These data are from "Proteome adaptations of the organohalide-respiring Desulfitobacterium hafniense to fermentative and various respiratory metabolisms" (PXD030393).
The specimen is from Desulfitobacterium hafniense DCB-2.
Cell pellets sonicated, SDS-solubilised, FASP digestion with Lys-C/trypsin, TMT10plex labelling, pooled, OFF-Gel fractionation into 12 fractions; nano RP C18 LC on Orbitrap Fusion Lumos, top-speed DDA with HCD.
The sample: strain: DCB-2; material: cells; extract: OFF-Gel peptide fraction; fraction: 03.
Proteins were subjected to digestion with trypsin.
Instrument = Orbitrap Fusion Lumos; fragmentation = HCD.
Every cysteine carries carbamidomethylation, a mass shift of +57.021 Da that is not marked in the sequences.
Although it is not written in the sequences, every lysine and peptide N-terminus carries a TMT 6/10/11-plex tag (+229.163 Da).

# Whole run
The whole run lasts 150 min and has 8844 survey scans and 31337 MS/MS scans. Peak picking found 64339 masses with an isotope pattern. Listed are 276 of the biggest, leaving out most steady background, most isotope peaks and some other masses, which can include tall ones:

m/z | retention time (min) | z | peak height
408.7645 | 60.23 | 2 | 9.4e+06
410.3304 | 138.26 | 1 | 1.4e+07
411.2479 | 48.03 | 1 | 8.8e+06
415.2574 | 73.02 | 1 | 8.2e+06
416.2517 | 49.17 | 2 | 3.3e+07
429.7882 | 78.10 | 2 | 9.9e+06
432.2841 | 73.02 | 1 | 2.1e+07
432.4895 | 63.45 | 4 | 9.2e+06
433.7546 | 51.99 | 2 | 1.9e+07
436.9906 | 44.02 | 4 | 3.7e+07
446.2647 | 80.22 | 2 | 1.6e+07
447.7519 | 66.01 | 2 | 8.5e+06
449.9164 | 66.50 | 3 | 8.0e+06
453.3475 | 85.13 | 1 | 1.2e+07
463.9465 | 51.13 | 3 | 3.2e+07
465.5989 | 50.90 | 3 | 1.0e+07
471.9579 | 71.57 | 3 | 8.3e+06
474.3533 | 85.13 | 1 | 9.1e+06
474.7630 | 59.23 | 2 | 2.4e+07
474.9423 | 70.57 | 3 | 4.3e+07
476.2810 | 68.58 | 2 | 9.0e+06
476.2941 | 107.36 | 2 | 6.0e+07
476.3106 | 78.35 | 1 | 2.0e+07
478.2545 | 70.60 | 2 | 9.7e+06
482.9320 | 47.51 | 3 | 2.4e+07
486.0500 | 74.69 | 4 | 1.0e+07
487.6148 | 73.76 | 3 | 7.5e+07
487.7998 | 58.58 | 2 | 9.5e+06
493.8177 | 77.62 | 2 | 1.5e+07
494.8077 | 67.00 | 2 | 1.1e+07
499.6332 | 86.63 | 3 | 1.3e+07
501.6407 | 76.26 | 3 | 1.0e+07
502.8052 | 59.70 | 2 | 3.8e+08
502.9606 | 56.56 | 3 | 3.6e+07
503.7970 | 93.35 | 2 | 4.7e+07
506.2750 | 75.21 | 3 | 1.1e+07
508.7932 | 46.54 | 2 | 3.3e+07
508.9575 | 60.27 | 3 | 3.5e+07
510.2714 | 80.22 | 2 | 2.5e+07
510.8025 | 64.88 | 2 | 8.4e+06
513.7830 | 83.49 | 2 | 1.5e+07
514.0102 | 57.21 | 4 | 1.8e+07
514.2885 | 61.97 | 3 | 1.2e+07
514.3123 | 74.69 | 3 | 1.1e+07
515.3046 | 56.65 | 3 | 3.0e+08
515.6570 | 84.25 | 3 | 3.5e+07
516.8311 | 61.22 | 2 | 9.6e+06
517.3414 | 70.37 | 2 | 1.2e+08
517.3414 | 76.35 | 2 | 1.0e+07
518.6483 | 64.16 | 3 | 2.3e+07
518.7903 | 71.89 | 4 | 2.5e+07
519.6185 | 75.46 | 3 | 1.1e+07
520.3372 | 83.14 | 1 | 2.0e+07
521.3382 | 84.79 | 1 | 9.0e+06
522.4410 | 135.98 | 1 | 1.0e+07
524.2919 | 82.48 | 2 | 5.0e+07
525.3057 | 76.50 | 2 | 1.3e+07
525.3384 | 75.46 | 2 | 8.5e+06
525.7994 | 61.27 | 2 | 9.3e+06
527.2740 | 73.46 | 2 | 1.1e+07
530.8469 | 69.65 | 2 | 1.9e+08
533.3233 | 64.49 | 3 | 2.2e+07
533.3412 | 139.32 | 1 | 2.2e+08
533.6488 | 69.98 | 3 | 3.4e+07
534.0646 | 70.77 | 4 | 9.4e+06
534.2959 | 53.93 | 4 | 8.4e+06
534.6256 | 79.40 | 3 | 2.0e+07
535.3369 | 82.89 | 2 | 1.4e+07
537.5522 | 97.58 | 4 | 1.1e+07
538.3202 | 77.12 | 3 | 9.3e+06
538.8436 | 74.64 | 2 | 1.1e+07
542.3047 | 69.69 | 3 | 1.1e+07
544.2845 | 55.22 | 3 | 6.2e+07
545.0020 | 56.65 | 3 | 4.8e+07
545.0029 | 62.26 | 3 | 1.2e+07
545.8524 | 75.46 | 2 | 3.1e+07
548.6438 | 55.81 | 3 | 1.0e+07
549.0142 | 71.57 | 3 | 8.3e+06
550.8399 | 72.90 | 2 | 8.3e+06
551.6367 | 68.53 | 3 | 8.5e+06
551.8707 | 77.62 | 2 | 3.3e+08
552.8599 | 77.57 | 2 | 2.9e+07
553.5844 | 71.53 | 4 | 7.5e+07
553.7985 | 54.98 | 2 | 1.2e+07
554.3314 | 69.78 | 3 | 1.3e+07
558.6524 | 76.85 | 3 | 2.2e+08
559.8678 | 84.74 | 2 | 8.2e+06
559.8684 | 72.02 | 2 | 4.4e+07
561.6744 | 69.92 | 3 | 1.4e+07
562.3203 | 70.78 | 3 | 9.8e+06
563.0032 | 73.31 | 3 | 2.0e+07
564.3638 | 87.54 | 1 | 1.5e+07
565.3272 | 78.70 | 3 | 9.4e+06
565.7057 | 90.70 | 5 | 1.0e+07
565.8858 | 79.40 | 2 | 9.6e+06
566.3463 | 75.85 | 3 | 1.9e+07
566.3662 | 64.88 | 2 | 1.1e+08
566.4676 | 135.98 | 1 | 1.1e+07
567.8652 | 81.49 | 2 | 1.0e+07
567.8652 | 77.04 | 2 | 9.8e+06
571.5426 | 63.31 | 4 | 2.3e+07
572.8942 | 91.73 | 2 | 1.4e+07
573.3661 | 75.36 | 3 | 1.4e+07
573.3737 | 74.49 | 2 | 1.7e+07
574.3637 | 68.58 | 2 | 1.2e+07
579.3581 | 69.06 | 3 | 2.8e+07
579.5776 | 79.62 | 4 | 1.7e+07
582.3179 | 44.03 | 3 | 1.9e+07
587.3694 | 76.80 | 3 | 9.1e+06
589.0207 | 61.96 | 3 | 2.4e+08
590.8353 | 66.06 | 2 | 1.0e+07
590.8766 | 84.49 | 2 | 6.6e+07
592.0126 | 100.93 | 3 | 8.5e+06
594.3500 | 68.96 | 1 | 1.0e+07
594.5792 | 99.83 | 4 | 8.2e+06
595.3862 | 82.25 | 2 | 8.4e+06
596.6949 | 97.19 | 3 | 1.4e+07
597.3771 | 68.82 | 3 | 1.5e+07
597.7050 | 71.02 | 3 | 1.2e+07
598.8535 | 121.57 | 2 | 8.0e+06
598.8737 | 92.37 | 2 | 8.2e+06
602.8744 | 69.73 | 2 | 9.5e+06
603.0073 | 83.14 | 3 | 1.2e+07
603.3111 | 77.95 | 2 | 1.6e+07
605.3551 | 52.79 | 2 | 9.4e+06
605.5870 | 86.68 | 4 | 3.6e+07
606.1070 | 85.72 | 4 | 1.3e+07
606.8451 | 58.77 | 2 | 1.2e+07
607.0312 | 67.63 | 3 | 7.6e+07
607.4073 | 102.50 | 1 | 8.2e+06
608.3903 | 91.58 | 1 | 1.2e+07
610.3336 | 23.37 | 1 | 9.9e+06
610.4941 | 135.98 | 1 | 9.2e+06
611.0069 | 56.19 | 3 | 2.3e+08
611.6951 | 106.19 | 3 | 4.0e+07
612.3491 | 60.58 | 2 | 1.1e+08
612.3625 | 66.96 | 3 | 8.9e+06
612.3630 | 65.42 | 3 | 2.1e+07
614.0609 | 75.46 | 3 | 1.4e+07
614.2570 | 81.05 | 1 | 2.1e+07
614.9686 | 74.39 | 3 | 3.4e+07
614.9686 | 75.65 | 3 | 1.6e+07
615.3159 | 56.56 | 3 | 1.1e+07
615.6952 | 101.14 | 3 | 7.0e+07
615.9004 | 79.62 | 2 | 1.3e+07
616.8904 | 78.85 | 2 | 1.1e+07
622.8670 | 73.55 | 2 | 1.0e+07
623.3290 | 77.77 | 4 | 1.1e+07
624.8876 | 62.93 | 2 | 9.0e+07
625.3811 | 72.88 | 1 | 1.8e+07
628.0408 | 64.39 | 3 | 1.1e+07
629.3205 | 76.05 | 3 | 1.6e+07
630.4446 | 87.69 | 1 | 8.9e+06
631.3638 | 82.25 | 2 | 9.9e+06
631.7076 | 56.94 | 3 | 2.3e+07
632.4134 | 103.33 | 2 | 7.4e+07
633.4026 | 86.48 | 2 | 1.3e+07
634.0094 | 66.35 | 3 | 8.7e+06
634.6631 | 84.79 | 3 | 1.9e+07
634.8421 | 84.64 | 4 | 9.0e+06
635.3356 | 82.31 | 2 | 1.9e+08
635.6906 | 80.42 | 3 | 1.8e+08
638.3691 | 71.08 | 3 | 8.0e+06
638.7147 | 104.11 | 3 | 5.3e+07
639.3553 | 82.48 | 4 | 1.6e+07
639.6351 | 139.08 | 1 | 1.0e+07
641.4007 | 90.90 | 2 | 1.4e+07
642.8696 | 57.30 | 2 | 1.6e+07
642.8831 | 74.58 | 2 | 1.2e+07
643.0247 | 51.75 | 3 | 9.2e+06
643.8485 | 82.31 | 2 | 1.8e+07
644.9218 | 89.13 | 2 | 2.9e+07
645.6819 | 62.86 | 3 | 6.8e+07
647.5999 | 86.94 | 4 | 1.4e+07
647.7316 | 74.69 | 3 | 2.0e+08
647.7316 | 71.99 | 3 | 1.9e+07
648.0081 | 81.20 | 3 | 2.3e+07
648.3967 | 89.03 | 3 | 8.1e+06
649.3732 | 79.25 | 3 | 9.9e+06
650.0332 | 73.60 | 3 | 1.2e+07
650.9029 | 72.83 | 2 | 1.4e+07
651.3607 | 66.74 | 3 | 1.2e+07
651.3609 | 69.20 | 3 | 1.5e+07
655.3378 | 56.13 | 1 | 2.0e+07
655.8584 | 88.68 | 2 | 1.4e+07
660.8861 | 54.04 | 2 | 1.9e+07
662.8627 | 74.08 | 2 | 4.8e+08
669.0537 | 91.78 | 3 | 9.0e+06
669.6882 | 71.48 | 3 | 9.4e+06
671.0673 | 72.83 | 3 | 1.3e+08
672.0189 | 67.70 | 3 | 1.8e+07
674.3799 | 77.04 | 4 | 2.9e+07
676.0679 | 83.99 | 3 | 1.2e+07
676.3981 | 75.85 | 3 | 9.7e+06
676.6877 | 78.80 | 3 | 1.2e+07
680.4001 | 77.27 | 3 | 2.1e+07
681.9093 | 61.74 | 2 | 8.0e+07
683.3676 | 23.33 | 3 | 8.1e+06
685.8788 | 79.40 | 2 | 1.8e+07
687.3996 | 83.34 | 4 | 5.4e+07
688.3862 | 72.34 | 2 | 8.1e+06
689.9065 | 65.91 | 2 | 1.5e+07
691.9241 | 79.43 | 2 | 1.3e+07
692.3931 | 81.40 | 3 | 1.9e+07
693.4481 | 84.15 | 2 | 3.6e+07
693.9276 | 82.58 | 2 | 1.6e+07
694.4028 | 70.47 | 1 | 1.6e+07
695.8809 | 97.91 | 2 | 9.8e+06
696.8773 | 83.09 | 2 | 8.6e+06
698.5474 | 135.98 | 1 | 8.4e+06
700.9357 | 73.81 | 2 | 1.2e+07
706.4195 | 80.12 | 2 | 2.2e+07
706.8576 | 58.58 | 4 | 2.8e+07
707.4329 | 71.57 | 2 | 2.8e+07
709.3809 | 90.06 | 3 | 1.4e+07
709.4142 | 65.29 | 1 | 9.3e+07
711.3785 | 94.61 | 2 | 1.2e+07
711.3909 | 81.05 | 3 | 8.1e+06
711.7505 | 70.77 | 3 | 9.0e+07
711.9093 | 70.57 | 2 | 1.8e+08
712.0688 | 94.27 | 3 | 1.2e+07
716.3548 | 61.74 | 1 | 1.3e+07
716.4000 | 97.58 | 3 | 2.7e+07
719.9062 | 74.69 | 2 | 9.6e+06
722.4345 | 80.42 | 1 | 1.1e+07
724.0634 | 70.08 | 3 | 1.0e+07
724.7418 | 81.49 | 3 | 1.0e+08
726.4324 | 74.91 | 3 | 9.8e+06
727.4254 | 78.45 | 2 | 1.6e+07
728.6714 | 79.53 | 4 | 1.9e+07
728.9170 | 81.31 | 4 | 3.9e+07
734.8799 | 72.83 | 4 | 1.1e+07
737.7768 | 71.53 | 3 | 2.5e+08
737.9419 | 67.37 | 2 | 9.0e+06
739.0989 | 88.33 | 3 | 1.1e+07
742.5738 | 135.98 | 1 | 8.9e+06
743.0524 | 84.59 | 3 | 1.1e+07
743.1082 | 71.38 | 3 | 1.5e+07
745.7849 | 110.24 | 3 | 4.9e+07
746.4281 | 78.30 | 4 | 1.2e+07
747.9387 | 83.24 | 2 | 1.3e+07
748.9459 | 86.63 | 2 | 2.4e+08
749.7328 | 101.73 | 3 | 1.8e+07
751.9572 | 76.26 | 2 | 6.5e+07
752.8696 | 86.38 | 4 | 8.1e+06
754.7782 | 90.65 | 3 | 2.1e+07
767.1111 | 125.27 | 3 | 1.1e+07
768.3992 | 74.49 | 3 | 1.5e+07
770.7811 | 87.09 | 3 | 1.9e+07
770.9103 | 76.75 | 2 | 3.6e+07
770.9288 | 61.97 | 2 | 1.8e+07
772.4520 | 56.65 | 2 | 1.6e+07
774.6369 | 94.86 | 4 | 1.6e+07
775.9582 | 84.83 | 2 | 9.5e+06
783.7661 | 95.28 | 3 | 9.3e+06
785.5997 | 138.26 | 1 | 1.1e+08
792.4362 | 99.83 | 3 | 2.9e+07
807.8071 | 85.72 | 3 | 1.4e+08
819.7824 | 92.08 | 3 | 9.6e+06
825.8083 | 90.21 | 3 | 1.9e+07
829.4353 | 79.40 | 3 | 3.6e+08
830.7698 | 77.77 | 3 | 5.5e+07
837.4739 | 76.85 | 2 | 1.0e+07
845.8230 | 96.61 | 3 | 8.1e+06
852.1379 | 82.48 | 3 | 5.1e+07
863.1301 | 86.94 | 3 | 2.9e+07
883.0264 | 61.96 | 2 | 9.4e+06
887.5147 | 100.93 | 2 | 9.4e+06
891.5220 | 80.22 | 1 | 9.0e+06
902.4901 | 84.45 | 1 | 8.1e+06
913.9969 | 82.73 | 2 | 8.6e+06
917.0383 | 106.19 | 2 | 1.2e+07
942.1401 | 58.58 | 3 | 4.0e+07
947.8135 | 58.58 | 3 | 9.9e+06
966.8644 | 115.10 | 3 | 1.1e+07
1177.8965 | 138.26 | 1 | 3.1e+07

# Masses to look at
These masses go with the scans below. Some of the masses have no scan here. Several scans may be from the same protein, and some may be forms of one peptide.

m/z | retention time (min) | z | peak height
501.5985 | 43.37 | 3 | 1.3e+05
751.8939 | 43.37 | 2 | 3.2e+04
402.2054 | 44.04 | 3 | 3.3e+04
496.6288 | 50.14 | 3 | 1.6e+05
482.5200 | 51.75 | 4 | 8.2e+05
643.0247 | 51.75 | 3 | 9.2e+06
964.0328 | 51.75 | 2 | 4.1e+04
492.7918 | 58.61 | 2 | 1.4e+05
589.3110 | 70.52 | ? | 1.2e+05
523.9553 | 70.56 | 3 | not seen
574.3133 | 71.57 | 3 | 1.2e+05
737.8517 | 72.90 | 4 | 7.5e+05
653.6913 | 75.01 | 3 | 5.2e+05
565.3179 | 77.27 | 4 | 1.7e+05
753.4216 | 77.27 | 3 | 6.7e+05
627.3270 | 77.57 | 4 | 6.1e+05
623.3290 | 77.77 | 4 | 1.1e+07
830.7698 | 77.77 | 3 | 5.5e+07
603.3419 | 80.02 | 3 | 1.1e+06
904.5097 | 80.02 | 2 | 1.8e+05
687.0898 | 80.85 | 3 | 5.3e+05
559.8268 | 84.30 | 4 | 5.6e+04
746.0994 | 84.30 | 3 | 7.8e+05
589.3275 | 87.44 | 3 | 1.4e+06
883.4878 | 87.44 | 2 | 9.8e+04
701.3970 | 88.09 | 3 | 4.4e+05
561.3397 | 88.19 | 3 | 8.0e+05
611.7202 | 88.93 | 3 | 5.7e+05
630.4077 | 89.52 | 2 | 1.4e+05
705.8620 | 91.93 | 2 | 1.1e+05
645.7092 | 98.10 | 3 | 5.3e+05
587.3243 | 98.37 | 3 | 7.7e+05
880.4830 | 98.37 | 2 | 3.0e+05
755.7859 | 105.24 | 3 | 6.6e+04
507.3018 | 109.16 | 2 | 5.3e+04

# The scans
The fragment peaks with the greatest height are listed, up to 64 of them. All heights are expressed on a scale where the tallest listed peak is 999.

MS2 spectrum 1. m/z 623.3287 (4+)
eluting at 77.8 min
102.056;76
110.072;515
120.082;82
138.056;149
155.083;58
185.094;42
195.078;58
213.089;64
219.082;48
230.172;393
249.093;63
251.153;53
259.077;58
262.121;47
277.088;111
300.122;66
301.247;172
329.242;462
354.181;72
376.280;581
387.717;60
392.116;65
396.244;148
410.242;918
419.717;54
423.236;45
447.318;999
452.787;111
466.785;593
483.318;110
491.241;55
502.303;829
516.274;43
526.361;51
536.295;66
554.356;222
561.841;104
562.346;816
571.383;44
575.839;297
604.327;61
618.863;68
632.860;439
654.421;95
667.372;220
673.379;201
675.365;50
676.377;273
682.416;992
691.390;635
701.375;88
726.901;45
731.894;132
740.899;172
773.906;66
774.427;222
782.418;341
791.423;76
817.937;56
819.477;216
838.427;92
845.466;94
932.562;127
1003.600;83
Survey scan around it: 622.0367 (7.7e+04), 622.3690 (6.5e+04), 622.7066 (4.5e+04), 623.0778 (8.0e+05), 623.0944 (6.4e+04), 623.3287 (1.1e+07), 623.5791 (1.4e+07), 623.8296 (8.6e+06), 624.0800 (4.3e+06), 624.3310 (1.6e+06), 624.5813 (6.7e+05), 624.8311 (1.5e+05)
Match: VPGAQHLAFNSETAM(ox)EDAK
Conf.: 0.99
From: Carbon monoxide dehydrogenase (Dhaf_2798, B8FXA3)
Fragment annotation:
mz,ion
376.280,y1
447.318,y2
562.346,y3
691.390,y4
838.427,y5
419.717,y5++
329.242,b1
483.318,b3
554.356,b4
682.416,b5
819.477,b6
410.242,b6++
932.562,b7
466.785,b7++
1003.600,b8
502.303,b8++
575.839,b9++
632.860,b10++
676.377,b11++
740.899,b12++
791.423,b13++
673.379,y4-H2O
774.427,y5-CH4SO
387.717,y5-CH4SO++
845.466,y6-CH4SO
667.372,b11-H2O++
731.894,b12-H2O++
782.418,b13-H2O++
817.937,b14-H2O++
301.247,a1
526.361,a4
654.421,a5
155.083,int. PG
219.082,int. AM(ox)
249.093,int. M(ox)E-CO
251.153,int. HL
259.077,int. M(ox)E-H2O
262.121,int. FN
277.088,int. M(ox)E
354.181,int. PGAQ
392.116,int. M(ox)ED
491.241,int. PGAQH
604.327,int. PGAQHL
102.056,E immonium
110.072,H immonium
120.082,F immonium
230.172,tag ion

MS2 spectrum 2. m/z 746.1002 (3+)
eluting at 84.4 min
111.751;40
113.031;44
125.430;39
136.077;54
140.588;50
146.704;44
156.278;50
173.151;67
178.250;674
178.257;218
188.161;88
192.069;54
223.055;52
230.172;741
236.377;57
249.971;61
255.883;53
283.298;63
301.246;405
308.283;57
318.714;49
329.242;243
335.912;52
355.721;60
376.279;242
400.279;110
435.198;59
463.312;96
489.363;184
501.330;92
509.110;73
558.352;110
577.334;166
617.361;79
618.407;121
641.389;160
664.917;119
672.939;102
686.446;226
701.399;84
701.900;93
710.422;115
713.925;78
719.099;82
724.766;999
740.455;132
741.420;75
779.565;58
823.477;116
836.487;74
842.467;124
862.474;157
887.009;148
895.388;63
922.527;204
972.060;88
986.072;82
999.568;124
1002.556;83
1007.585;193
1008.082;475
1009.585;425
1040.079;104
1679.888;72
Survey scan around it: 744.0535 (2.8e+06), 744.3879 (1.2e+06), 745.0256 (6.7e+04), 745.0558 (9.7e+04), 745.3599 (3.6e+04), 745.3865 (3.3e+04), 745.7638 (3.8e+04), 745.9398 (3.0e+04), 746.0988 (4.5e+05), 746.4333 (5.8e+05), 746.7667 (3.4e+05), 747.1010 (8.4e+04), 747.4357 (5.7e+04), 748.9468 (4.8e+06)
Match: VATGM(ox)VVTTIRDEEIK
Conf.: 0.99
From: Methyl-accepting chemotaxis sensory transducer (Dhaf_4516, B8FWL9)
Fragment annotation:
mz,ion
376.279,y1
489.363,y2
618.407,y3
862.474,y5
329.242,b1
400.279,b2
501.330,b3
558.352,b4
641.389,b5-CH4SO
740.455,b6-CH4SO
301.246,a1
724.766,parent-CH4SO+++
230.172,tag ion

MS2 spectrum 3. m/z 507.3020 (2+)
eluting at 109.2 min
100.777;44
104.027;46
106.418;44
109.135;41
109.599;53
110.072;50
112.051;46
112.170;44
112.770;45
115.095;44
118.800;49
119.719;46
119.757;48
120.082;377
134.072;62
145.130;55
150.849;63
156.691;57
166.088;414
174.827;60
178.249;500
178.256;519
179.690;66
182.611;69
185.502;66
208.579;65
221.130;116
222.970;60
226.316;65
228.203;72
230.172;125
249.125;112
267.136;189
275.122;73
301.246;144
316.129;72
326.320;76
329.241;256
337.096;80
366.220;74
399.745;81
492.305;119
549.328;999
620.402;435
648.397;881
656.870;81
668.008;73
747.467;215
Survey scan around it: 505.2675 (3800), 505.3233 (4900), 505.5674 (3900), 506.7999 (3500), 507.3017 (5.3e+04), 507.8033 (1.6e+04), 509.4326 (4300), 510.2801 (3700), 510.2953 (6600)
Match: VYGVVTF
Conf.: 0.99
From: NADH dehydrogenase (Ubiquinone) 24 kDa subunit (Dhaf_1396, B8G2D4)
Fragment annotation:
mz,ion
166.088,y1
267.136,y2
329.241,b1
492.305,b2
549.328,b3
648.397,b4
747.467,b5
249.125,y2-H2O
301.246,a1
620.402,a4
120.082,F immonium
230.172,tag ion

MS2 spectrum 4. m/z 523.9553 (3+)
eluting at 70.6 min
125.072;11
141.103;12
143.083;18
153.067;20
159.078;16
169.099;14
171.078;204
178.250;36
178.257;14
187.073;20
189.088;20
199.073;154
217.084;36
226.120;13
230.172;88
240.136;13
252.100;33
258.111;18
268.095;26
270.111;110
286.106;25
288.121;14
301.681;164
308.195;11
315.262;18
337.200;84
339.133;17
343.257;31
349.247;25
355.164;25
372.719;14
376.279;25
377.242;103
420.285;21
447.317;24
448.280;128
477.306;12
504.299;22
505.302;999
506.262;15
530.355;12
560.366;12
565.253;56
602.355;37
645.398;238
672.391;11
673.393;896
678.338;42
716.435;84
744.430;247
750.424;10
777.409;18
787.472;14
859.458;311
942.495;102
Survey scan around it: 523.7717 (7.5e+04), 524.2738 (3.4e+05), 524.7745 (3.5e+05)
Match: GM(diox)DLVQAM(ox)AK
Conf.: 0.40
Alternatives: another sequence or form (0.60)
From: Carbon monoxide dehydrogenase (Dhaf_2798, B8FXA3), if the peptide is right
Fragment annotation:
mz,ion
376.279,y1
447.317,y2
565.253,b3
678.338,b4
777.409,b5
530.355,y3-CH4SO
230.172,tag ion

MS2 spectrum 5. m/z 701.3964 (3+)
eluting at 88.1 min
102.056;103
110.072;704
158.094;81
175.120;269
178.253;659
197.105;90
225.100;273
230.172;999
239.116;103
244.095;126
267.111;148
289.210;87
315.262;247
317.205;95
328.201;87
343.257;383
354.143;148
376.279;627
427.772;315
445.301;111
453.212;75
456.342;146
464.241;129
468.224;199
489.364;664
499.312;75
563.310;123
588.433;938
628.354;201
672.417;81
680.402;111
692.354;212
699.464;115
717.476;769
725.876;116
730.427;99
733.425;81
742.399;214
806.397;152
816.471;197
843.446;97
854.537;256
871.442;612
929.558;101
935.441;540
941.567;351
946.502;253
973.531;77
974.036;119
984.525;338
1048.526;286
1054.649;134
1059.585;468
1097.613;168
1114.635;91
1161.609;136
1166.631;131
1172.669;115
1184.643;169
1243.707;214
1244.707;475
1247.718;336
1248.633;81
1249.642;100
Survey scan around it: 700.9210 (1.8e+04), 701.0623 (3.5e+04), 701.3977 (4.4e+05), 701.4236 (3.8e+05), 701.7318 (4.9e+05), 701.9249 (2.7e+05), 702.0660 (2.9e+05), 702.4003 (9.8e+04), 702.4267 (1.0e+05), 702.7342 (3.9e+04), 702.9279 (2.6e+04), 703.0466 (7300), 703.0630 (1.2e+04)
Match: SM(ox)VENELLSHEVLK
Conf.: 0.99
From: DUF445 domain-containing protein (Dhaf_4525, B8FWM8)
Fragment annotation:
mz,ion
376.279,y1
489.364,y2
588.433,y3
717.476,y4
854.537,y5
427.772,y5++
941.567,y6
1054.649,y7
317.205,b1
464.241,b2
563.310,b3
692.354,b4
806.397,b5
935.441,b6
1048.526,b7
1161.609,b8
1248.633,b9
699.464,y4-H2O
499.312,b3-CH4SO
628.354,b4-CH4SO
742.399,b5-CH4SO
871.442,b6-CH4SO
984.525,b7-CH4SO
1097.613,b8-CH4SO
1184.643,b9-CH4SO
289.210,a1
197.105,int. SH-CO
225.100,int. SH
239.116,int. HE-CO
244.095,int. EN
267.111,int. HE
354.143,int. SHE
453.212,int. SHEV
102.056,E immonium
110.072,H immonium
230.172,tag ion
1249.642,b9 isotope

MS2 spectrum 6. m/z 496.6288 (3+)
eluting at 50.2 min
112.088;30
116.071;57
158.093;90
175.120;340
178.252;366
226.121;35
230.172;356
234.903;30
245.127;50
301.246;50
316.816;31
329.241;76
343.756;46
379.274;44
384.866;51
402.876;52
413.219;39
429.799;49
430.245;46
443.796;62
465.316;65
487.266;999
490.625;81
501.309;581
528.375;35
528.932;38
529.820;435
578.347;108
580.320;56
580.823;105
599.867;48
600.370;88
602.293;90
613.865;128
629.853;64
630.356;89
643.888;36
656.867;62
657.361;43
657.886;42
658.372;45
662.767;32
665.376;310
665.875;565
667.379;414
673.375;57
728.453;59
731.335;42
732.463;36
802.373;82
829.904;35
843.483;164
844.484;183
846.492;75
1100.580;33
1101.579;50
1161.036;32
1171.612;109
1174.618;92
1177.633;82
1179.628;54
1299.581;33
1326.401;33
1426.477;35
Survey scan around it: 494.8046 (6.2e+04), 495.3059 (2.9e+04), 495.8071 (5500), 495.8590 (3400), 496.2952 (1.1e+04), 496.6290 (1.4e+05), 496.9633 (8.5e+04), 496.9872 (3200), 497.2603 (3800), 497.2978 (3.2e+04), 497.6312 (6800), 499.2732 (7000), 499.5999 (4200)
Match: VKAEDGPASR
Conf.: 0.99
From: Carbon monoxide dehydrogenase (Dhaf_2798, B8FXA3)
Fragment annotation:
mz,ion
175.120,y1
430.245,y4
487.266,y5
602.293,y6
731.335,y7
802.373,y8
580.320,y9++
329.241,b1
343.756,b2++
379.274,b3++
443.796,b4++
501.309,b5++
529.820,b6++
578.347,b7++
613.865,b8++
158.093,y1-NH3
245.127,y2-NH3
413.219,y4-NH3
301.246,a1
490.625,parent-H2O+++
226.121,int. GPA
673.375,int. KAED
112.088,R-NH3 immonium
230.172,tag ion

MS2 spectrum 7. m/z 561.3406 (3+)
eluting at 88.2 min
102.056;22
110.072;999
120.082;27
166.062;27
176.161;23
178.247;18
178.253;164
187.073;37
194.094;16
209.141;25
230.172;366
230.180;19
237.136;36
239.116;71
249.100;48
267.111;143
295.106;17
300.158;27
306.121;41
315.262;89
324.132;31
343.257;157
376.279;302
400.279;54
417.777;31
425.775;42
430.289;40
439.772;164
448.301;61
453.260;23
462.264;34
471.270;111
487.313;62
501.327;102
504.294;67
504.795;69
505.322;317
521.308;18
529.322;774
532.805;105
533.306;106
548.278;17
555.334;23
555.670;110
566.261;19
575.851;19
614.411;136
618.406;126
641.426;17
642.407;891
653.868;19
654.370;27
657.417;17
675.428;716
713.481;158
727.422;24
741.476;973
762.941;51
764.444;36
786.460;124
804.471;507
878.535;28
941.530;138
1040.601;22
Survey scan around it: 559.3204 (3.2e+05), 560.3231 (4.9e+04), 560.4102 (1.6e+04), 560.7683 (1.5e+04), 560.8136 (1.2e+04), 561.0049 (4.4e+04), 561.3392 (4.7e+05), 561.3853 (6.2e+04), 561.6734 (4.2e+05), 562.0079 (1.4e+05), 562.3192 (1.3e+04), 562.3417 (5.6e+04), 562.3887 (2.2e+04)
Match: IGEIVHEGLEK
Conf.: 0.99
From: DUF445 domain-containing protein (Dhaf_4525, B8FWM8)
Fragment annotation:
mz,ion
376.279,y1
505.322,y2
618.406,y3
675.428,y4
804.471,y5
941.530,y6
471.270,y6++
1040.601,y7
343.257,b1
400.279,b2
529.322,b3
642.407,b4
741.476,b5
878.535,b6
439.772,b6++
504.294,b7++
532.805,b8++
653.868,b10++
487.313,y2-H2O
657.417,y4-H2O
786.460,y5-H2O
462.264,y6-H2O++
315.262,a1
501.327,a3
614.411,a4
713.481,a5
555.334,parent-H2O+++
187.073,int. GE
209.141,int. VH-CO
237.136,int. VH
239.116,int. HE-CO
249.100,int. HE-H2O
267.111,int. HE
300.158,int. GEI
306.121,int. HEG-H2O
324.132,int. HEG
102.056,E immonium
110.072,H immonium
230.172,tag ion
504.795,b7++ isotope
533.306,b8++ isotope
654.370,b10++ isotope

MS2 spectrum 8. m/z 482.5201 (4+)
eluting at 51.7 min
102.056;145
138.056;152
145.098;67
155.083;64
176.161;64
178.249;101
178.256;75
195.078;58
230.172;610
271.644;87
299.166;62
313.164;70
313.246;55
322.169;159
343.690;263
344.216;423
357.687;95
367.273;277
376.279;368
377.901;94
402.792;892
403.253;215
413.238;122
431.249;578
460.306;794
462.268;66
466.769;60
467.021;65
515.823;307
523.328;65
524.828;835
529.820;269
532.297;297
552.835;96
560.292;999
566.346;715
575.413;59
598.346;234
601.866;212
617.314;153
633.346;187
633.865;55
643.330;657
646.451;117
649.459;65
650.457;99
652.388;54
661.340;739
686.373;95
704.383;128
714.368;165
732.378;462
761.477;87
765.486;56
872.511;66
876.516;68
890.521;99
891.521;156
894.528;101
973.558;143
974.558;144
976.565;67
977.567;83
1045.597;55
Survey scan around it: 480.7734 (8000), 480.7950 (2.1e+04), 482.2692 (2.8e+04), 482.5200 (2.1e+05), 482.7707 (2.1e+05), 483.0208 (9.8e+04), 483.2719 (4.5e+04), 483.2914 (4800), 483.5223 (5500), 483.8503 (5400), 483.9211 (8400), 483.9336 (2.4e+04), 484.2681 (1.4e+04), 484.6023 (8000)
Match: NSETAM(ox)EDAKK
Conf.: 0.99
From: Carbon monoxide dehydrogenase (Dhaf_2798, B8FXA3)
Fragment annotation:
mz,ion
376.279,y1
367.273,y2++
402.792,y3++
460.306,y4++
524.828,y5++
598.346,y6++
633.865,y7++
344.216,b1
431.249,b2
560.292,b3
661.340,b4
732.378,b5
515.823,y5-H2O++
566.346,y6-CH4SO++
601.866,y7-CH4SO++
413.238,b2-H2O
643.330,b4-H2O
714.368,b5-H2O
403.253,a2
532.297,a3
633.346,a4
704.383,a5
102.056,E immonium
230.172,tag ion

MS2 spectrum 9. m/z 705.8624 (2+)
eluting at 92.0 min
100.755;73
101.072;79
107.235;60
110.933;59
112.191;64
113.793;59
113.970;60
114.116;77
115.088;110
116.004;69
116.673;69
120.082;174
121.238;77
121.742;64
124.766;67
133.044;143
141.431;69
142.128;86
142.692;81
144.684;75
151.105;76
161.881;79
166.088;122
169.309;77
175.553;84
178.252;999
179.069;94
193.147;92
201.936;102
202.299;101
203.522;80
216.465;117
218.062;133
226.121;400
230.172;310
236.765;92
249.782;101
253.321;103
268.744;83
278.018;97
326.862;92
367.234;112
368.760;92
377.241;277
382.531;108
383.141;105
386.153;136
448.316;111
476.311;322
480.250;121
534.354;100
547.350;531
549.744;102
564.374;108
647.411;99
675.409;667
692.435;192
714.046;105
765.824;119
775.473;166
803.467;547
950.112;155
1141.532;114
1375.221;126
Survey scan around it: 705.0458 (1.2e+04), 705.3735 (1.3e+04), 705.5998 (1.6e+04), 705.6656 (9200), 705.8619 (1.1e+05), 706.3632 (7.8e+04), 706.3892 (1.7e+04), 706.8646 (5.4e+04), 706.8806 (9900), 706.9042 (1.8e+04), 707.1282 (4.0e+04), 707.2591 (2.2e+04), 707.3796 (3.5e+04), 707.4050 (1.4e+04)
Match: FVAQQPQCGF
Conf.: 0.99
From: Carbon monoxide dehydrogenase (Dhaf_2798, B8FXA3)
Fragment annotation:
mz,ion
166.088,y1
383.141,y3
377.241,b1
476.311,b2
547.350,b3
675.409,b4
803.467,b5
448.316,a2
647.411,a4
775.473,a5
386.153,int. PQC
101.072,Q immonium
120.082,F immonium
133.044,C(cam) immonium
230.172,tag ion

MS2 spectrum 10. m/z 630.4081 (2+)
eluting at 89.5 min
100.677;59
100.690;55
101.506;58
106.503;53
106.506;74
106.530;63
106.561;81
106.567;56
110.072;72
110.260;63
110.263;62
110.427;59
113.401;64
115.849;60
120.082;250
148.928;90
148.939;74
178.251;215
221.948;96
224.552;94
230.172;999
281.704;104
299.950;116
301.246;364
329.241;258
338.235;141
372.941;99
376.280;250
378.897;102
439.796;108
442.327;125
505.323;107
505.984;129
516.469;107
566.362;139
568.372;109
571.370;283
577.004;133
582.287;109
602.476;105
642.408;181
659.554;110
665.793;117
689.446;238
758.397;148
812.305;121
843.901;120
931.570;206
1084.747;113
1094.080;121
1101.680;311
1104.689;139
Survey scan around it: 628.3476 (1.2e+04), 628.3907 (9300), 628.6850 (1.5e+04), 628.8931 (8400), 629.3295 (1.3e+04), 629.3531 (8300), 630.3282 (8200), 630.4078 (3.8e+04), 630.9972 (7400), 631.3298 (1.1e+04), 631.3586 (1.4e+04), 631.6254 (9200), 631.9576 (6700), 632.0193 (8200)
Match: VLEAIEK
Conf.: 0.90
Alternatives: VIEALEK (0.05)
The sequence fits with Ile and with Leu.
From: NADH dehydrogenase (Ubiquinone) 24 kDa subunit (Dhaf_1396, B8G2D4)
Fragment annotation (top candidate):
mz,ion
376.280,y1
505.323,y2
689.446,y4
931.570,y6
329.241,b1
442.327,b2
571.370,b3
642.408,b4
301.246,a1
230.172,tag ion

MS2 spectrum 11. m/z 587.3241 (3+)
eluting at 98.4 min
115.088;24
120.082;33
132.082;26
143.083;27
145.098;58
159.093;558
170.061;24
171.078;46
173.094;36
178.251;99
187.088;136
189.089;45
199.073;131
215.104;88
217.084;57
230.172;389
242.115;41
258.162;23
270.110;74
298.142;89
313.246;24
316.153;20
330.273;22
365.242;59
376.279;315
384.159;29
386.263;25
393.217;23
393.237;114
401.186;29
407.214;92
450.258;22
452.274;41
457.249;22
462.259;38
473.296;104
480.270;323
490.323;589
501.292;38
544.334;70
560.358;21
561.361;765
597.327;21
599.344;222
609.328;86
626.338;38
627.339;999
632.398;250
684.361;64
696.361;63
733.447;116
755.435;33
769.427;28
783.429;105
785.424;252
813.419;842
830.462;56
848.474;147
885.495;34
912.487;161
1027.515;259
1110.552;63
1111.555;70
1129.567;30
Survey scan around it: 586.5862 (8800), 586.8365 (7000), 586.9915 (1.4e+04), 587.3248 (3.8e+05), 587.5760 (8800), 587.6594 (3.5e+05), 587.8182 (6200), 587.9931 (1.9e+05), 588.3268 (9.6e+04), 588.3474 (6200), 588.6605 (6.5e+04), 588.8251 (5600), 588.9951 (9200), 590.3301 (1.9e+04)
Match: YSFWVDTAANK
Conf.: 0.99
From: Large ribosomal subunit protein uL23 (rplW, B8G1W8)
Fragment annotation:
mz,ion
376.279,y1
490.323,y2
561.361,y3
632.398,y4
733.447,y5
848.474,y6
684.361,y10++
393.237,b1
480.270,b2
627.339,b3
813.419,b4
912.487,b5
1027.515,b6
473.296,y2-NH3
544.334,y3-NH3
830.462,y6-H2O
462.259,b2-H2O
609.328,b3-H2O
1110.552,b7-H2O
365.242,a1
452.274,a2
599.344,a3
785.424,a4
115.088,int. AA-CO
143.083,int. AA
145.098,int. TA-CO
173.094,int. TA
189.089,int. DT-CO
199.073,int. DT-H2O
215.104,int. VD
217.084,int. DT
298.142,int. VDT-H2O
316.153,int. VDT
401.186,int. WVD
120.082,F immonium
159.093,W immonium
230.172,tag ion
1111.555,b7-H2O isotope

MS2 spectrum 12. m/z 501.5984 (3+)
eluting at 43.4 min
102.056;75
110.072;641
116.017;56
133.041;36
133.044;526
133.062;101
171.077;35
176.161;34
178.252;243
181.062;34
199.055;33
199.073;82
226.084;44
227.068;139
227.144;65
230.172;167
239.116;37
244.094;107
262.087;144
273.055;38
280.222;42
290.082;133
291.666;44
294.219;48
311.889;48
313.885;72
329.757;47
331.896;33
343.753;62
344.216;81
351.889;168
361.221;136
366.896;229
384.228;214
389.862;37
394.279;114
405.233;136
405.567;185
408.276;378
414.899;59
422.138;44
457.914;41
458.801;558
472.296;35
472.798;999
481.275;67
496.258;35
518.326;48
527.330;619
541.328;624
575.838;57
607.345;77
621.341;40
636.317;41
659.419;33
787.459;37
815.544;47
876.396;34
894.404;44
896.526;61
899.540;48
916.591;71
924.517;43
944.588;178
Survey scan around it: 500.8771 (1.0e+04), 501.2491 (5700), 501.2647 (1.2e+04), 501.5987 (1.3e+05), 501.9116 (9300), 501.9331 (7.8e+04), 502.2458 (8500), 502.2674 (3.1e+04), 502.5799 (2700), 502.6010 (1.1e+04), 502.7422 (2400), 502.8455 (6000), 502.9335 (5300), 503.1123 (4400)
Match: KVEEHCEN
Conf.: 0.99
From: Precorrin-6x reductase (Dhaf_1301, B8G239)
Fragment annotation:
mz,ion
133.062,y1
422.138,y3
294.219,b1++
343.753,b2++
815.544,b3
408.276,b3++
944.588,b4
472.798,b4++
541.328,b5++
621.341,b6++
244.094,y2-H2O
916.591,a4
102.056,E immonium
110.072,H immonium
133.044,C(cam) immonium
230.172,tag ion

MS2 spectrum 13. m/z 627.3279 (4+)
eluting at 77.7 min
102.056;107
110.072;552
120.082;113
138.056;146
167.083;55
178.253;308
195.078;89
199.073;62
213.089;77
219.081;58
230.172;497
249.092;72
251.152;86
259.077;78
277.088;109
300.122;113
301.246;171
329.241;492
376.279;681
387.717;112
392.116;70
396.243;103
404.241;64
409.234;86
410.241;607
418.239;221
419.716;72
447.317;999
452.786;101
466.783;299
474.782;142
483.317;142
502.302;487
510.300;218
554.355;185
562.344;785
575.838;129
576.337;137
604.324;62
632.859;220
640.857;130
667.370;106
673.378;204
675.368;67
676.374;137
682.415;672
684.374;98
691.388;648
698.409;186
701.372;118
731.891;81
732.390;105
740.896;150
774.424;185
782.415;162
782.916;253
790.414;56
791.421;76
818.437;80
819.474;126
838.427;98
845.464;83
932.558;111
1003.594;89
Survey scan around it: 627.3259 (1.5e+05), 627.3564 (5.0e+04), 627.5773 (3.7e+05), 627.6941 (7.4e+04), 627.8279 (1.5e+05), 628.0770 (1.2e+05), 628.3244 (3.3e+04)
Match: unassigned

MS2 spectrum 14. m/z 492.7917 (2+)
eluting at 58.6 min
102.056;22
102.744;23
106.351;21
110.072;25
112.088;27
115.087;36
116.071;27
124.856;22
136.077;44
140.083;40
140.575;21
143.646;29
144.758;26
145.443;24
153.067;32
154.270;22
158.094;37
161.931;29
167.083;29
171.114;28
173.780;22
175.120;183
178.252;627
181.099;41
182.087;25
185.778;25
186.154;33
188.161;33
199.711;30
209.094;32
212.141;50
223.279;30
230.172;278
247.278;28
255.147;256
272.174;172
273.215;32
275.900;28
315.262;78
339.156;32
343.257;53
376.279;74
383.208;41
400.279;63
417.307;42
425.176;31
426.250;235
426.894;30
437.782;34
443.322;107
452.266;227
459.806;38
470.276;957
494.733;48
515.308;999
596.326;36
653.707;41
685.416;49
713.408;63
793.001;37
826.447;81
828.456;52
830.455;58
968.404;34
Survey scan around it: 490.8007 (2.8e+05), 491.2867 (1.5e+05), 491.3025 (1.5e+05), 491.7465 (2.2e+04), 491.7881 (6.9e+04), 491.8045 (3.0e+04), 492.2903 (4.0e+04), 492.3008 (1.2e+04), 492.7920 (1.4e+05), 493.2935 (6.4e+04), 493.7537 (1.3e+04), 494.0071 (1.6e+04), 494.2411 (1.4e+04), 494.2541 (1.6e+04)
Match: LGDPTPR
Conf.: 0.85
Alternatives: another sequence or form (0.15)
From: Peptidase M50 (Dhaf_3427, B8FPL3)
Fragment annotation:
mz,ion
175.120,y1
272.174,y2
470.276,y4
343.257,b1
400.279,b2
515.308,b3
713.408,b5
158.094,y1-NH3
255.147,y2-NH3
452.266,y4-H2O
315.262,a1
685.416,a5
112.088,R-NH3 immonium
230.172,tag ion

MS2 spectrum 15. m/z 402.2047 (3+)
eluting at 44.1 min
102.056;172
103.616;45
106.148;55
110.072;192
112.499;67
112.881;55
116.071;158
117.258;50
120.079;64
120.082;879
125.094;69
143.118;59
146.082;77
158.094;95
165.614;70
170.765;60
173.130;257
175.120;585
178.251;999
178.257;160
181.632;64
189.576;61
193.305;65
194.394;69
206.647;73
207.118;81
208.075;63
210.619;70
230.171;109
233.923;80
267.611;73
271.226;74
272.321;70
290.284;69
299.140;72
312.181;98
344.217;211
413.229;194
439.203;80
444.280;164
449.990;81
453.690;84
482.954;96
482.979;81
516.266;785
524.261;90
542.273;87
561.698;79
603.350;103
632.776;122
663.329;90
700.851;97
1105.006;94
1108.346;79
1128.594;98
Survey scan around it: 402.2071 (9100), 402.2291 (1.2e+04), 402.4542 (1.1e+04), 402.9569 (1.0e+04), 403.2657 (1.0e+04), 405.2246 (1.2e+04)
Match: NGDFETHR
Conf.: 0.99
From: Carbonic anhydrase (Dhaf_2660, B8FW74)
Fragment annotation:
mz,ion
175.120,y1
312.181,y2
413.229,y3
207.118,y3++
542.273,y4
344.217,b1
516.266,b3
663.329,b4
158.094,y1-NH3
524.261,y4-H2O
102.056,E immonium
110.072,H immonium
120.082,F immonium
230.171,tag ion

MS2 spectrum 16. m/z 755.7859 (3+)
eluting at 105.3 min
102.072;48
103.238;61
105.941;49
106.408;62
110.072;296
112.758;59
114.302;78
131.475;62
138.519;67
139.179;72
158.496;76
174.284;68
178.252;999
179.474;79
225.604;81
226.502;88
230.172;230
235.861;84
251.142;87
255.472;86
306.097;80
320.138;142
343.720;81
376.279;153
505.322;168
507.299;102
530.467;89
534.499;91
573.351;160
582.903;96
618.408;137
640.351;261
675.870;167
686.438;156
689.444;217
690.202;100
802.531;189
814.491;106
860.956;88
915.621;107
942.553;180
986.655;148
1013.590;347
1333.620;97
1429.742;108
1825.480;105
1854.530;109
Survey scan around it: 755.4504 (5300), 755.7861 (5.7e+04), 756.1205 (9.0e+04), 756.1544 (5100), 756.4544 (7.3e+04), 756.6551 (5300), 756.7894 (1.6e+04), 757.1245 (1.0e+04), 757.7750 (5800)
Match: ELTLQQAHEALLAIEK
Conf.: 0.99
From: Threonine/serine exporter-like N-terminal domain-containing protein (Dhaf_0768, B8FW46)
Fragment annotation:
mz,ion
376.279,y1
505.322,y2
618.408,y3
689.444,y4
802.531,y5
915.621,y6
986.655,y7
573.351,b3
686.438,b4
814.491,b5
942.553,b6
1013.590,b7
640.351,b9++
675.870,b10++
110.072,H immonium
230.172,tag ion

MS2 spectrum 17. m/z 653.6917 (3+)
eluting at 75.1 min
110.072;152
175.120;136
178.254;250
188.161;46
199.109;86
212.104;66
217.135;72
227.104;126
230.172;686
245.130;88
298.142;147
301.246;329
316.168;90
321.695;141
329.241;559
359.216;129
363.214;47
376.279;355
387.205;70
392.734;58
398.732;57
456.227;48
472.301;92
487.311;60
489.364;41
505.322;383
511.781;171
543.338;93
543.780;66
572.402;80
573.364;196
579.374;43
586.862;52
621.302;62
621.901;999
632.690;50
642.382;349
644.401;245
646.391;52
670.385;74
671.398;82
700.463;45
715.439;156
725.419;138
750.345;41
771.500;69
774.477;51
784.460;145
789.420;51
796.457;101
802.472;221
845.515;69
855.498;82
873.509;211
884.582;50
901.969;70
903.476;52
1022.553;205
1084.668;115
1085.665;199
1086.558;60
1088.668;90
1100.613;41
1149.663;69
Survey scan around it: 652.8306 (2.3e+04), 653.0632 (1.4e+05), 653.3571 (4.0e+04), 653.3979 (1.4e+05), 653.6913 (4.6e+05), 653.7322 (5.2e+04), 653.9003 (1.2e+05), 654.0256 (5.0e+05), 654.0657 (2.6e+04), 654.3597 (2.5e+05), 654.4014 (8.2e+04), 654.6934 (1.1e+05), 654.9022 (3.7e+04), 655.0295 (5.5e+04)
Match: VPFAASAPEAM(ox)HEK
Conf.: 0.99
From: Carbon monoxide dehydrogenase (Dhaf_2798, B8FXA3)
Fragment annotation:
mz,ion
376.279,y1
505.322,y2
642.382,y3
321.695,y3++
789.420,y4
1086.558,y7
543.780,y7++
329.241,b1
573.364,b3
644.401,b4
715.439,b5
802.472,b6
873.509,b7
487.311,y2-H2O
725.419,y4-CH4SO
796.457,y5-CH4SO
1022.553,y7-CH4SO
511.781,y7-CH4SO++
784.460,b6-H2O
855.498,b7-H2O
301.246,a1
774.477,a6
845.515,a7
199.109,int. PE-CO
217.135,int. PF-CO
227.104,int. PE
245.130,int. PF
298.142,int. APE
316.168,int. PFA
387.205,int. PFAA
110.072,H immonium
230.172,tag ion

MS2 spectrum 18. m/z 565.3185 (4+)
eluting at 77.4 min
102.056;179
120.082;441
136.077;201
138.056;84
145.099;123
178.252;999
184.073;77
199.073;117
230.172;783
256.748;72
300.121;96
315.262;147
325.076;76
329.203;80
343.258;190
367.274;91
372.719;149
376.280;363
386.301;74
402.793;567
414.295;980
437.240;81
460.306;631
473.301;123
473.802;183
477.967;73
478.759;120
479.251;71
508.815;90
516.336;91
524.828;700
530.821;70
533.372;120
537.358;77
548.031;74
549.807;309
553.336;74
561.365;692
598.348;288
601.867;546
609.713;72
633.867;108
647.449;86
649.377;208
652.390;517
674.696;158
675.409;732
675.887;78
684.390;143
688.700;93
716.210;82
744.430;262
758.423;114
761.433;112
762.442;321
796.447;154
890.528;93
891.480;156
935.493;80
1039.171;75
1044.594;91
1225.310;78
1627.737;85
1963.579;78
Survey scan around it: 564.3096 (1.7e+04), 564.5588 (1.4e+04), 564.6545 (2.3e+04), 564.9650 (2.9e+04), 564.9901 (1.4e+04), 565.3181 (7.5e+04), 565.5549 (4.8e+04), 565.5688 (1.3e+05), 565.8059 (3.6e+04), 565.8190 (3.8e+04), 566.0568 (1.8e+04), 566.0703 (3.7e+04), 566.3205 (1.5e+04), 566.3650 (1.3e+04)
Relative to scan 8, this peptide measures about 331.19 Da heavier. Shared peaks include scan 8's y1, y2++, y3++, y4++, y5++, y6++ and y7++. Shifted by that mass: that scan's b1 to 675.409 (b4 here), b2 to 762.442 (b5 here), b3 to 891.480 (b6 here).
Match: LAFNSETAM(ox)EDAKK
Conf.: 0.99
From: Carbon monoxide dehydrogenase (Dhaf_2798, B8FXA3)
Fragment annotation:
mz,ion
376.280,y1
367.274,y2++
402.793,y3++
460.306,y4++
524.828,y5++
598.348,y6++
633.867,y7++
684.390,y8++
343.258,b1
414.295,b2
561.365,b3
675.409,b4
762.442,b5
891.480,b6
601.867,y7-CH4SO++
652.390,y8-CH4SO++
744.430,b5-H2O
315.262,a1
386.301,a2
533.372,a3
102.056,E immonium
120.082,F immonium
230.172,tag ion

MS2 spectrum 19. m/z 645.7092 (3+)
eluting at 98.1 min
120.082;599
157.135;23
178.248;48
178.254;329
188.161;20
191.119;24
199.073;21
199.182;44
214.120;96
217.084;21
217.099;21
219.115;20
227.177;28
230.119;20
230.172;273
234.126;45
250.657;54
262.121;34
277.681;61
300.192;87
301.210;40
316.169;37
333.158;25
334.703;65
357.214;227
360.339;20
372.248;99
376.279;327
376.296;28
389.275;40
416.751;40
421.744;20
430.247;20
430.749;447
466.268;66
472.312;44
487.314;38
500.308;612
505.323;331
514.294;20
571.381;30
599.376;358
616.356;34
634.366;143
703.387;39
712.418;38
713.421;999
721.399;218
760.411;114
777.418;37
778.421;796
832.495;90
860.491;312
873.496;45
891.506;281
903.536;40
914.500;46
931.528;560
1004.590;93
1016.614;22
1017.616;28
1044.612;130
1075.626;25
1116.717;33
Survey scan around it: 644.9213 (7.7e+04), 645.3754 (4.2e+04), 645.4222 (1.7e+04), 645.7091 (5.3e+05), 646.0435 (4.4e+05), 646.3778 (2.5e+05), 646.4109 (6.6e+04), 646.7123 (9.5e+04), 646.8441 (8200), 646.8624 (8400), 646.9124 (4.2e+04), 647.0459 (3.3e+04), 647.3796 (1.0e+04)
Match: AAQVNFAILGSEEK
Conf.: 0.99
From: 4Fe-4S ferredoxin-type domain-containing protein (Dhaf_2860, B8FXG4)
Fragment annotation:
mz,ion
376.279,y1
505.323,y2
634.366,y3
721.399,y4
778.421,y5
891.506,y6
1004.590,y7
1075.626,y8
301.210,b1
372.248,b2
500.308,b3
599.376,b4
713.421,b5
860.491,b6
931.528,b7
1044.612,b8
487.314,y2-H2O
616.356,y3-H2O
703.387,y4-H2O
760.411,y5-H2O
873.496,y6-H2O
914.500,b7-NH3
472.312,a3
571.381,a4
832.495,a6
903.536,a7
1016.614,a8
191.119,int. FA-CO
199.073,int. SE-H2O
199.182,int. IL-CO
214.120,int. VN
217.084,int. SE
219.115,int. FA
227.177,int. IL
234.126,int. NF-CO
262.121,int. NF
333.158,int. NFA
120.082,F immonium
230.172,tag ion
1017.616,a8 isotope

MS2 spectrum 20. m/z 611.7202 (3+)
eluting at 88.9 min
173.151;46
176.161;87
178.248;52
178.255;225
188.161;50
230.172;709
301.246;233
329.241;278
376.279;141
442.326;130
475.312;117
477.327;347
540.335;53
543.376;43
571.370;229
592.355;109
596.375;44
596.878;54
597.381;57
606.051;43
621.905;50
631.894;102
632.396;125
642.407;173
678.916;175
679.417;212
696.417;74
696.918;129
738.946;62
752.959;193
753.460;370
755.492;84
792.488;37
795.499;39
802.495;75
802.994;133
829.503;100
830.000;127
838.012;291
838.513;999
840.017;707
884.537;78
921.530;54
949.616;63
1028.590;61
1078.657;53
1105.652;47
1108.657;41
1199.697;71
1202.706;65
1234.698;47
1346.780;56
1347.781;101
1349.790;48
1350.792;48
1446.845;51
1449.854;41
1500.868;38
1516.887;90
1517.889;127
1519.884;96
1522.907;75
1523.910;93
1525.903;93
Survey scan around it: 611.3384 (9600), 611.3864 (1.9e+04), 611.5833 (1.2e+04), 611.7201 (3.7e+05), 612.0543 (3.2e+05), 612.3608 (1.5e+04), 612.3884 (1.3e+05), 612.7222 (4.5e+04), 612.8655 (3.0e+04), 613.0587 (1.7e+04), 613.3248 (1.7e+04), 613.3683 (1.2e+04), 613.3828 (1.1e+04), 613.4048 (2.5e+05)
Relative to scan 10, the neutral mass is about 573.34 Da heavier. The peaks in common include that scan's b1, b2, b3, b4 and y1. Shifted by that mass: scan 10's y2 to 1078.657 (y5 here).
Match: VLEAIEKDTK
Conf.: 0.99
From: NADH dehydrogenase (Ubiquinone) 24 kDa subunit (Dhaf_1396, B8G2D4)
Fragment annotation:
mz,ion
376.279,y1
477.327,y2
592.355,y3
949.616,y4
475.312,y4++
1078.657,y5
596.375,y6++
631.894,y7++
696.417,y8++
752.959,y9++
329.241,b1
442.326,b2
571.370,b3
642.407,b4
755.492,b5
884.537,b6
678.916,b8++
301.246,a1
543.376,a3
230.172,tag ion
596.878,y6++ isotope
597.381,y6++ 2nd isotope
632.396,y7++ isotope
679.417,b8++ isotope

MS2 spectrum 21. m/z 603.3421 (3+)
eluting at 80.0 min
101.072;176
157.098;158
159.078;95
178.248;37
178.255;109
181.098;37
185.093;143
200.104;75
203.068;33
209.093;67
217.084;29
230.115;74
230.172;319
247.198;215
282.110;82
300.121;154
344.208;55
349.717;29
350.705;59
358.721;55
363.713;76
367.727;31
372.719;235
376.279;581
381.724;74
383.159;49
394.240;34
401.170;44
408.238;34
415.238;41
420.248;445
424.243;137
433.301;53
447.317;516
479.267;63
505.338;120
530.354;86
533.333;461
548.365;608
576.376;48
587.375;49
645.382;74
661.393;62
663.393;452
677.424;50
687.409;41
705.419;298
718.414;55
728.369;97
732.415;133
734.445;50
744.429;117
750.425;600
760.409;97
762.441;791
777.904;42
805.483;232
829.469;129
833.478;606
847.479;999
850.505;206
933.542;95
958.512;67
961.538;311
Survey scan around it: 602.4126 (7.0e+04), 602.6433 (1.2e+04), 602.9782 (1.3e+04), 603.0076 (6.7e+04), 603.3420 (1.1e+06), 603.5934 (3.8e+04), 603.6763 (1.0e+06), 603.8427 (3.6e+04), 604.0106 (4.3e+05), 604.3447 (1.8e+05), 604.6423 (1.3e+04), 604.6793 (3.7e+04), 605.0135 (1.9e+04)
Match: W(kyn)LATGAQPSDTAK
Conf.: 0.90
From: Small ribosomal subunit protein bS16 (rpsP, B8FRL6)
Fragment annotation:
mz,ion
376.279,y1
447.317,y2
548.365,y3
663.393,y4
750.425,y5
847.479,y6
424.243,y6++
420.248,b1
533.333,b2
705.419,b4
762.441,b5
833.478,b6
961.538,b7
530.354,y3-H2O
645.382,y4-H2O
732.415,y5-H2O
829.469,y6-H2O
415.238,y6-H2O++
958.512,y7-NH3
479.267,y7-H2O++
687.409,b4-H2O
744.429,b5-H2O
505.338,a2
576.376,a3
677.424,a4
734.445,a5
805.483,a6
933.542,a7
157.098,int. PS-CO
159.078,int. TG
185.093,int. PS
200.104,int. AQ
203.068,int. SD
217.084,int. DT
230.115,int. ATG
282.110,int. PSD-H2O
300.121,int. PSD
401.170,int. PSDT
101.072,Q immonium
230.172,tag ion

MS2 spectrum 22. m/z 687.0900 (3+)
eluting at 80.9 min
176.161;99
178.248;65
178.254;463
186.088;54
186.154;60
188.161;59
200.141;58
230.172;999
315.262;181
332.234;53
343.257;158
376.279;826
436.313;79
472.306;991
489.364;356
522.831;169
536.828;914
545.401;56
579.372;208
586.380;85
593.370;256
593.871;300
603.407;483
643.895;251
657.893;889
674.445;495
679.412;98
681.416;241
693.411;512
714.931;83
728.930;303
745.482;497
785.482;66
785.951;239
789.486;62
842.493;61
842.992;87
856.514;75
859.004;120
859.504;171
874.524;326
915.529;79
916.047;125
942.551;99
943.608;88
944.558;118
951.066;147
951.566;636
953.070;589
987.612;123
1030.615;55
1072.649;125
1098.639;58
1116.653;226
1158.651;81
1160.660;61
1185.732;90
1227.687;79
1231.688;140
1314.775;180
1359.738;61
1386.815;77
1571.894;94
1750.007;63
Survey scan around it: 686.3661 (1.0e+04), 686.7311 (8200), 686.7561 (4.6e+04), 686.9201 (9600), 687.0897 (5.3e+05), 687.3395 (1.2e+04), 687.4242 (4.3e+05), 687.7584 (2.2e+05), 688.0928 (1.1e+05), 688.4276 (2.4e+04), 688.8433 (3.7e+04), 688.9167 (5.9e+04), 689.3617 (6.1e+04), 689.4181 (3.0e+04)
Match: IKQDELEAANIK
Conf.: 0.99
From: Circadian input-output histidine kinase CikA (Dhaf_1284, B8G222)
Fragment annotation:
mz,ion
376.279,y1
489.364,y2
603.407,y3
674.445,y4
745.482,y5
874.524,y6
987.612,y7
1116.653,y8
1231.688,y9
1359.738,y10
859.004,y11++
343.257,b1
943.608,b4
472.306,b4++
1072.649,b5
536.828,b5++
1185.732,b6
593.370,b6++
1314.775,b7
657.893,b7++
693.411,b8++
728.930,b9++
785.951,b10++
842.493,b11++
586.380,y3-NH3
856.514,y6-H2O
1098.639,y8-H2O
315.262,a1
681.416,parent-NH3+++
186.088,int. AN
230.172,tag ion
593.871,b6++ isotope
842.992,b11++ isotope
859.504,y11++ isotope

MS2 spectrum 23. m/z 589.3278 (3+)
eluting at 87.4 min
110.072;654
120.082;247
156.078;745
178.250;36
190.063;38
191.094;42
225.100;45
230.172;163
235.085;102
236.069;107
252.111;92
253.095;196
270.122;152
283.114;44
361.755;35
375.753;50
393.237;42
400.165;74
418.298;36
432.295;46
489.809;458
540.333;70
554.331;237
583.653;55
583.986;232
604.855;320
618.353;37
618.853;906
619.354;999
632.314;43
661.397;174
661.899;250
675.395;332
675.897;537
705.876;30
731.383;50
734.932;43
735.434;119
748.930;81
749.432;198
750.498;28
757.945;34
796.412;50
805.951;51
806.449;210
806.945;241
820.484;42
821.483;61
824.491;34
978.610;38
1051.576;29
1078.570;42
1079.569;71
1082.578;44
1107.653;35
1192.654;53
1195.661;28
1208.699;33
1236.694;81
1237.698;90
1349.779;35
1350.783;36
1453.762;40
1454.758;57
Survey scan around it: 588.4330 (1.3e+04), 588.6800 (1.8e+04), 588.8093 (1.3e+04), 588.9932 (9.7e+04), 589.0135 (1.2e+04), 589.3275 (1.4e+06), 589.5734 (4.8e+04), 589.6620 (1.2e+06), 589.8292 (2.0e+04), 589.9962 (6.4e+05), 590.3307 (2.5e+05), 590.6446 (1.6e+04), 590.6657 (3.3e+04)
Match: YKIDEELFNH
Conf.: 0.99
From: Transcriptional regulator, TetR family (Dhaf_2656, B8FW70)
Fragment annotation:
mz,ion
156.078,y1
270.122,y2
393.237,b1
750.498,b2
375.753,b2++
432.295,b3++
978.610,b4
489.809,b4++
1107.653,b5
554.331,b5++
1236.694,b6
618.853,b6++
1349.779,b7
675.395,b7++
748.930,b8++
805.951,b9++
252.111,y2-H2O
253.095,y2-NH3
400.165,y3-NH3
1208.699,a6
583.653,parent-NH3+++
110.072,H immonium
120.082,F immonium
230.172,tag ion
619.354,b6++ isotope
675.897,b7++ isotope
1237.698,b6 isotope
1350.783,b7 isotope

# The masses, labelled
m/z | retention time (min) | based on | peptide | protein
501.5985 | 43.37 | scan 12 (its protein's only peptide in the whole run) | KVEEHCEN | Precorrin-6x reductase (B8G239) (rests on one peptide)
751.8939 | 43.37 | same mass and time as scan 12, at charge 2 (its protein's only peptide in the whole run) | KVEEHCEN | Precorrin-6x reductase (B8G239) (rests on one peptide)
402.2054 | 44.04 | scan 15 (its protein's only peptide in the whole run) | NGDFETHR | Carbonic anhydrase (B8FW74) (rests on one peptide)
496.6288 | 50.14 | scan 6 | VKAEDGPASR | Carbon monoxide dehydrogenase (B8FXA3)
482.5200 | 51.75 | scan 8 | NSETAM(ox)EDAKK | Carbon monoxide dehydrogenase (B8FXA3)
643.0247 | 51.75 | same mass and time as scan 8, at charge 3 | NSETAM(ox)EDAKK | Carbon monoxide dehydrogenase (B8FXA3)
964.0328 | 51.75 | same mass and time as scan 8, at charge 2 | NSETAM(ox)EDAKK | Carbon monoxide dehydrogenase (B8FXA3)
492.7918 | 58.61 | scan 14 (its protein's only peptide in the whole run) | LGDPTPR | Peptidase M50 (B8FPL3) (rests on one peptide)
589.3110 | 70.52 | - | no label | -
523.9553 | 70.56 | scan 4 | GM(diox)DLVQAM(ox)AK (only a guess) | Carbon monoxide dehydrogenase (B8FXA3), if the peptide is right
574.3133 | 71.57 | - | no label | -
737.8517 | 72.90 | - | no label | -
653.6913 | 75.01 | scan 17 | VPFAASAPEAM(ox)HEK | Carbon monoxide dehydrogenase (B8FXA3)
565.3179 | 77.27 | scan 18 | LAFNSETAM(ox)EDAKK | Carbon monoxide dehydrogenase (B8FXA3)
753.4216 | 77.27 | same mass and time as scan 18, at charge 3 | LAFNSETAM(ox)EDAKK | Carbon monoxide dehydrogenase (B8FXA3)
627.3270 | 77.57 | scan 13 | no label | -
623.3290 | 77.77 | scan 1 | VPGAQHLAFNSETAM(ox)EDAK | Carbon monoxide dehydrogenase (B8FXA3)
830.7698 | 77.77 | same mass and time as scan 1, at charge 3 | VPGAQHLAFNSETAM(ox)EDAK | Carbon monoxide dehydrogenase (B8FXA3)
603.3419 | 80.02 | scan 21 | W(kyn)LATGAQPSDTAK | rpsP
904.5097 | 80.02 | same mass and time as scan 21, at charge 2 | W(kyn)LATGAQPSDTAK | rpsP
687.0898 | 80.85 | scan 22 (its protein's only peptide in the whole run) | IKQDELEAANIK | Circadian input-output histidine kinase CikA (B8G222) (rests on one peptide)
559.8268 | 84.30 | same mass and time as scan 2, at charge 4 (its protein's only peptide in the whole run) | VATGM(ox)VVTTIRDEEIK | Methyl-accepting chemotaxis sensory transducer (B8FWL9) (rests on one peptide)
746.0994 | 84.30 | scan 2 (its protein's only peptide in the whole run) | VATGM(ox)VVTTIRDEEIK | Methyl-accepting chemotaxis sensory transducer (B8FWL9) (rests on one peptide)
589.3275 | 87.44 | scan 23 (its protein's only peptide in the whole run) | YKIDEELFNH | Transcriptional regulator, TetR family (B8FW70) (rests on one peptide)
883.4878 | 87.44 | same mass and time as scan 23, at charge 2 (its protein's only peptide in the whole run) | YKIDEELFNH | Transcriptional regulator, TetR family (B8FW70) (rests on one peptide)
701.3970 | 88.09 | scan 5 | SM(ox)VENELLSHEVLK | DUF445 domain-containing protein (B8FWM8)
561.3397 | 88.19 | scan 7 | IGEIVHEGLEK | DUF445 domain-containing protein (B8FWM8)
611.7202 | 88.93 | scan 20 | VLEAIEKDTK | NADH dehydrogenase (Ubiquinone) 24 kDa subunit (B8G2D4)
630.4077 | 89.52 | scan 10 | VLEAIEK | NADH dehydrogenase (Ubiquinone) 24 kDa subunit (B8G2D4)
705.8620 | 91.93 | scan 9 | FVAQQPQCGF | Carbon monoxide dehydrogenase (B8FXA3)
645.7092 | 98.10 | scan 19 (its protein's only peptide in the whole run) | AAQVNFAILGSEEK | 4Fe-4S ferredoxin-type domain-containing protein (B8FXG4) (rests on one peptide)
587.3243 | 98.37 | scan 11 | YSFWVDTAANK | rplW
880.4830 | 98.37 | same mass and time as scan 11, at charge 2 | YSFWVDTAANK | rplW
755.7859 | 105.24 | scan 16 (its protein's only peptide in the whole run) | ELTLQQAHEALLAIEK | Threonine/serine exporter-like N-terminal domain-containing protein (B8FW46) (rests on one peptide)
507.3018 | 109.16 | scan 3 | VYGVVTF | NADH dehydrogenase (Ubiquinone) 24 kDa subunit (B8G2D4)

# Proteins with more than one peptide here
- Scans 1, 6, 8, 9, 17 and 18: 6 peptides of Carbon monoxide dehydrogenase (Dhaf_2798, B8FXA3). These scans cover residues 52-61, 78-87, 379-398 and 572-585 of its 672 residues. Scan 4 may belong here too.
- Scans 3, 10 and 20: 3 peptides of NADH dehydrogenase (Ubiquinone) 24 kDa subunit (Dhaf_1396, B8G2D4). These scans cover residues 63-69 and 99-108 of its 160 residues.
- Scans 5 and 7: 2 peptides of DUF445 domain-containing protein (Dhaf_4525, B8FWM8). These scans cover residues 101-114 and 353-363 of its 407 residues.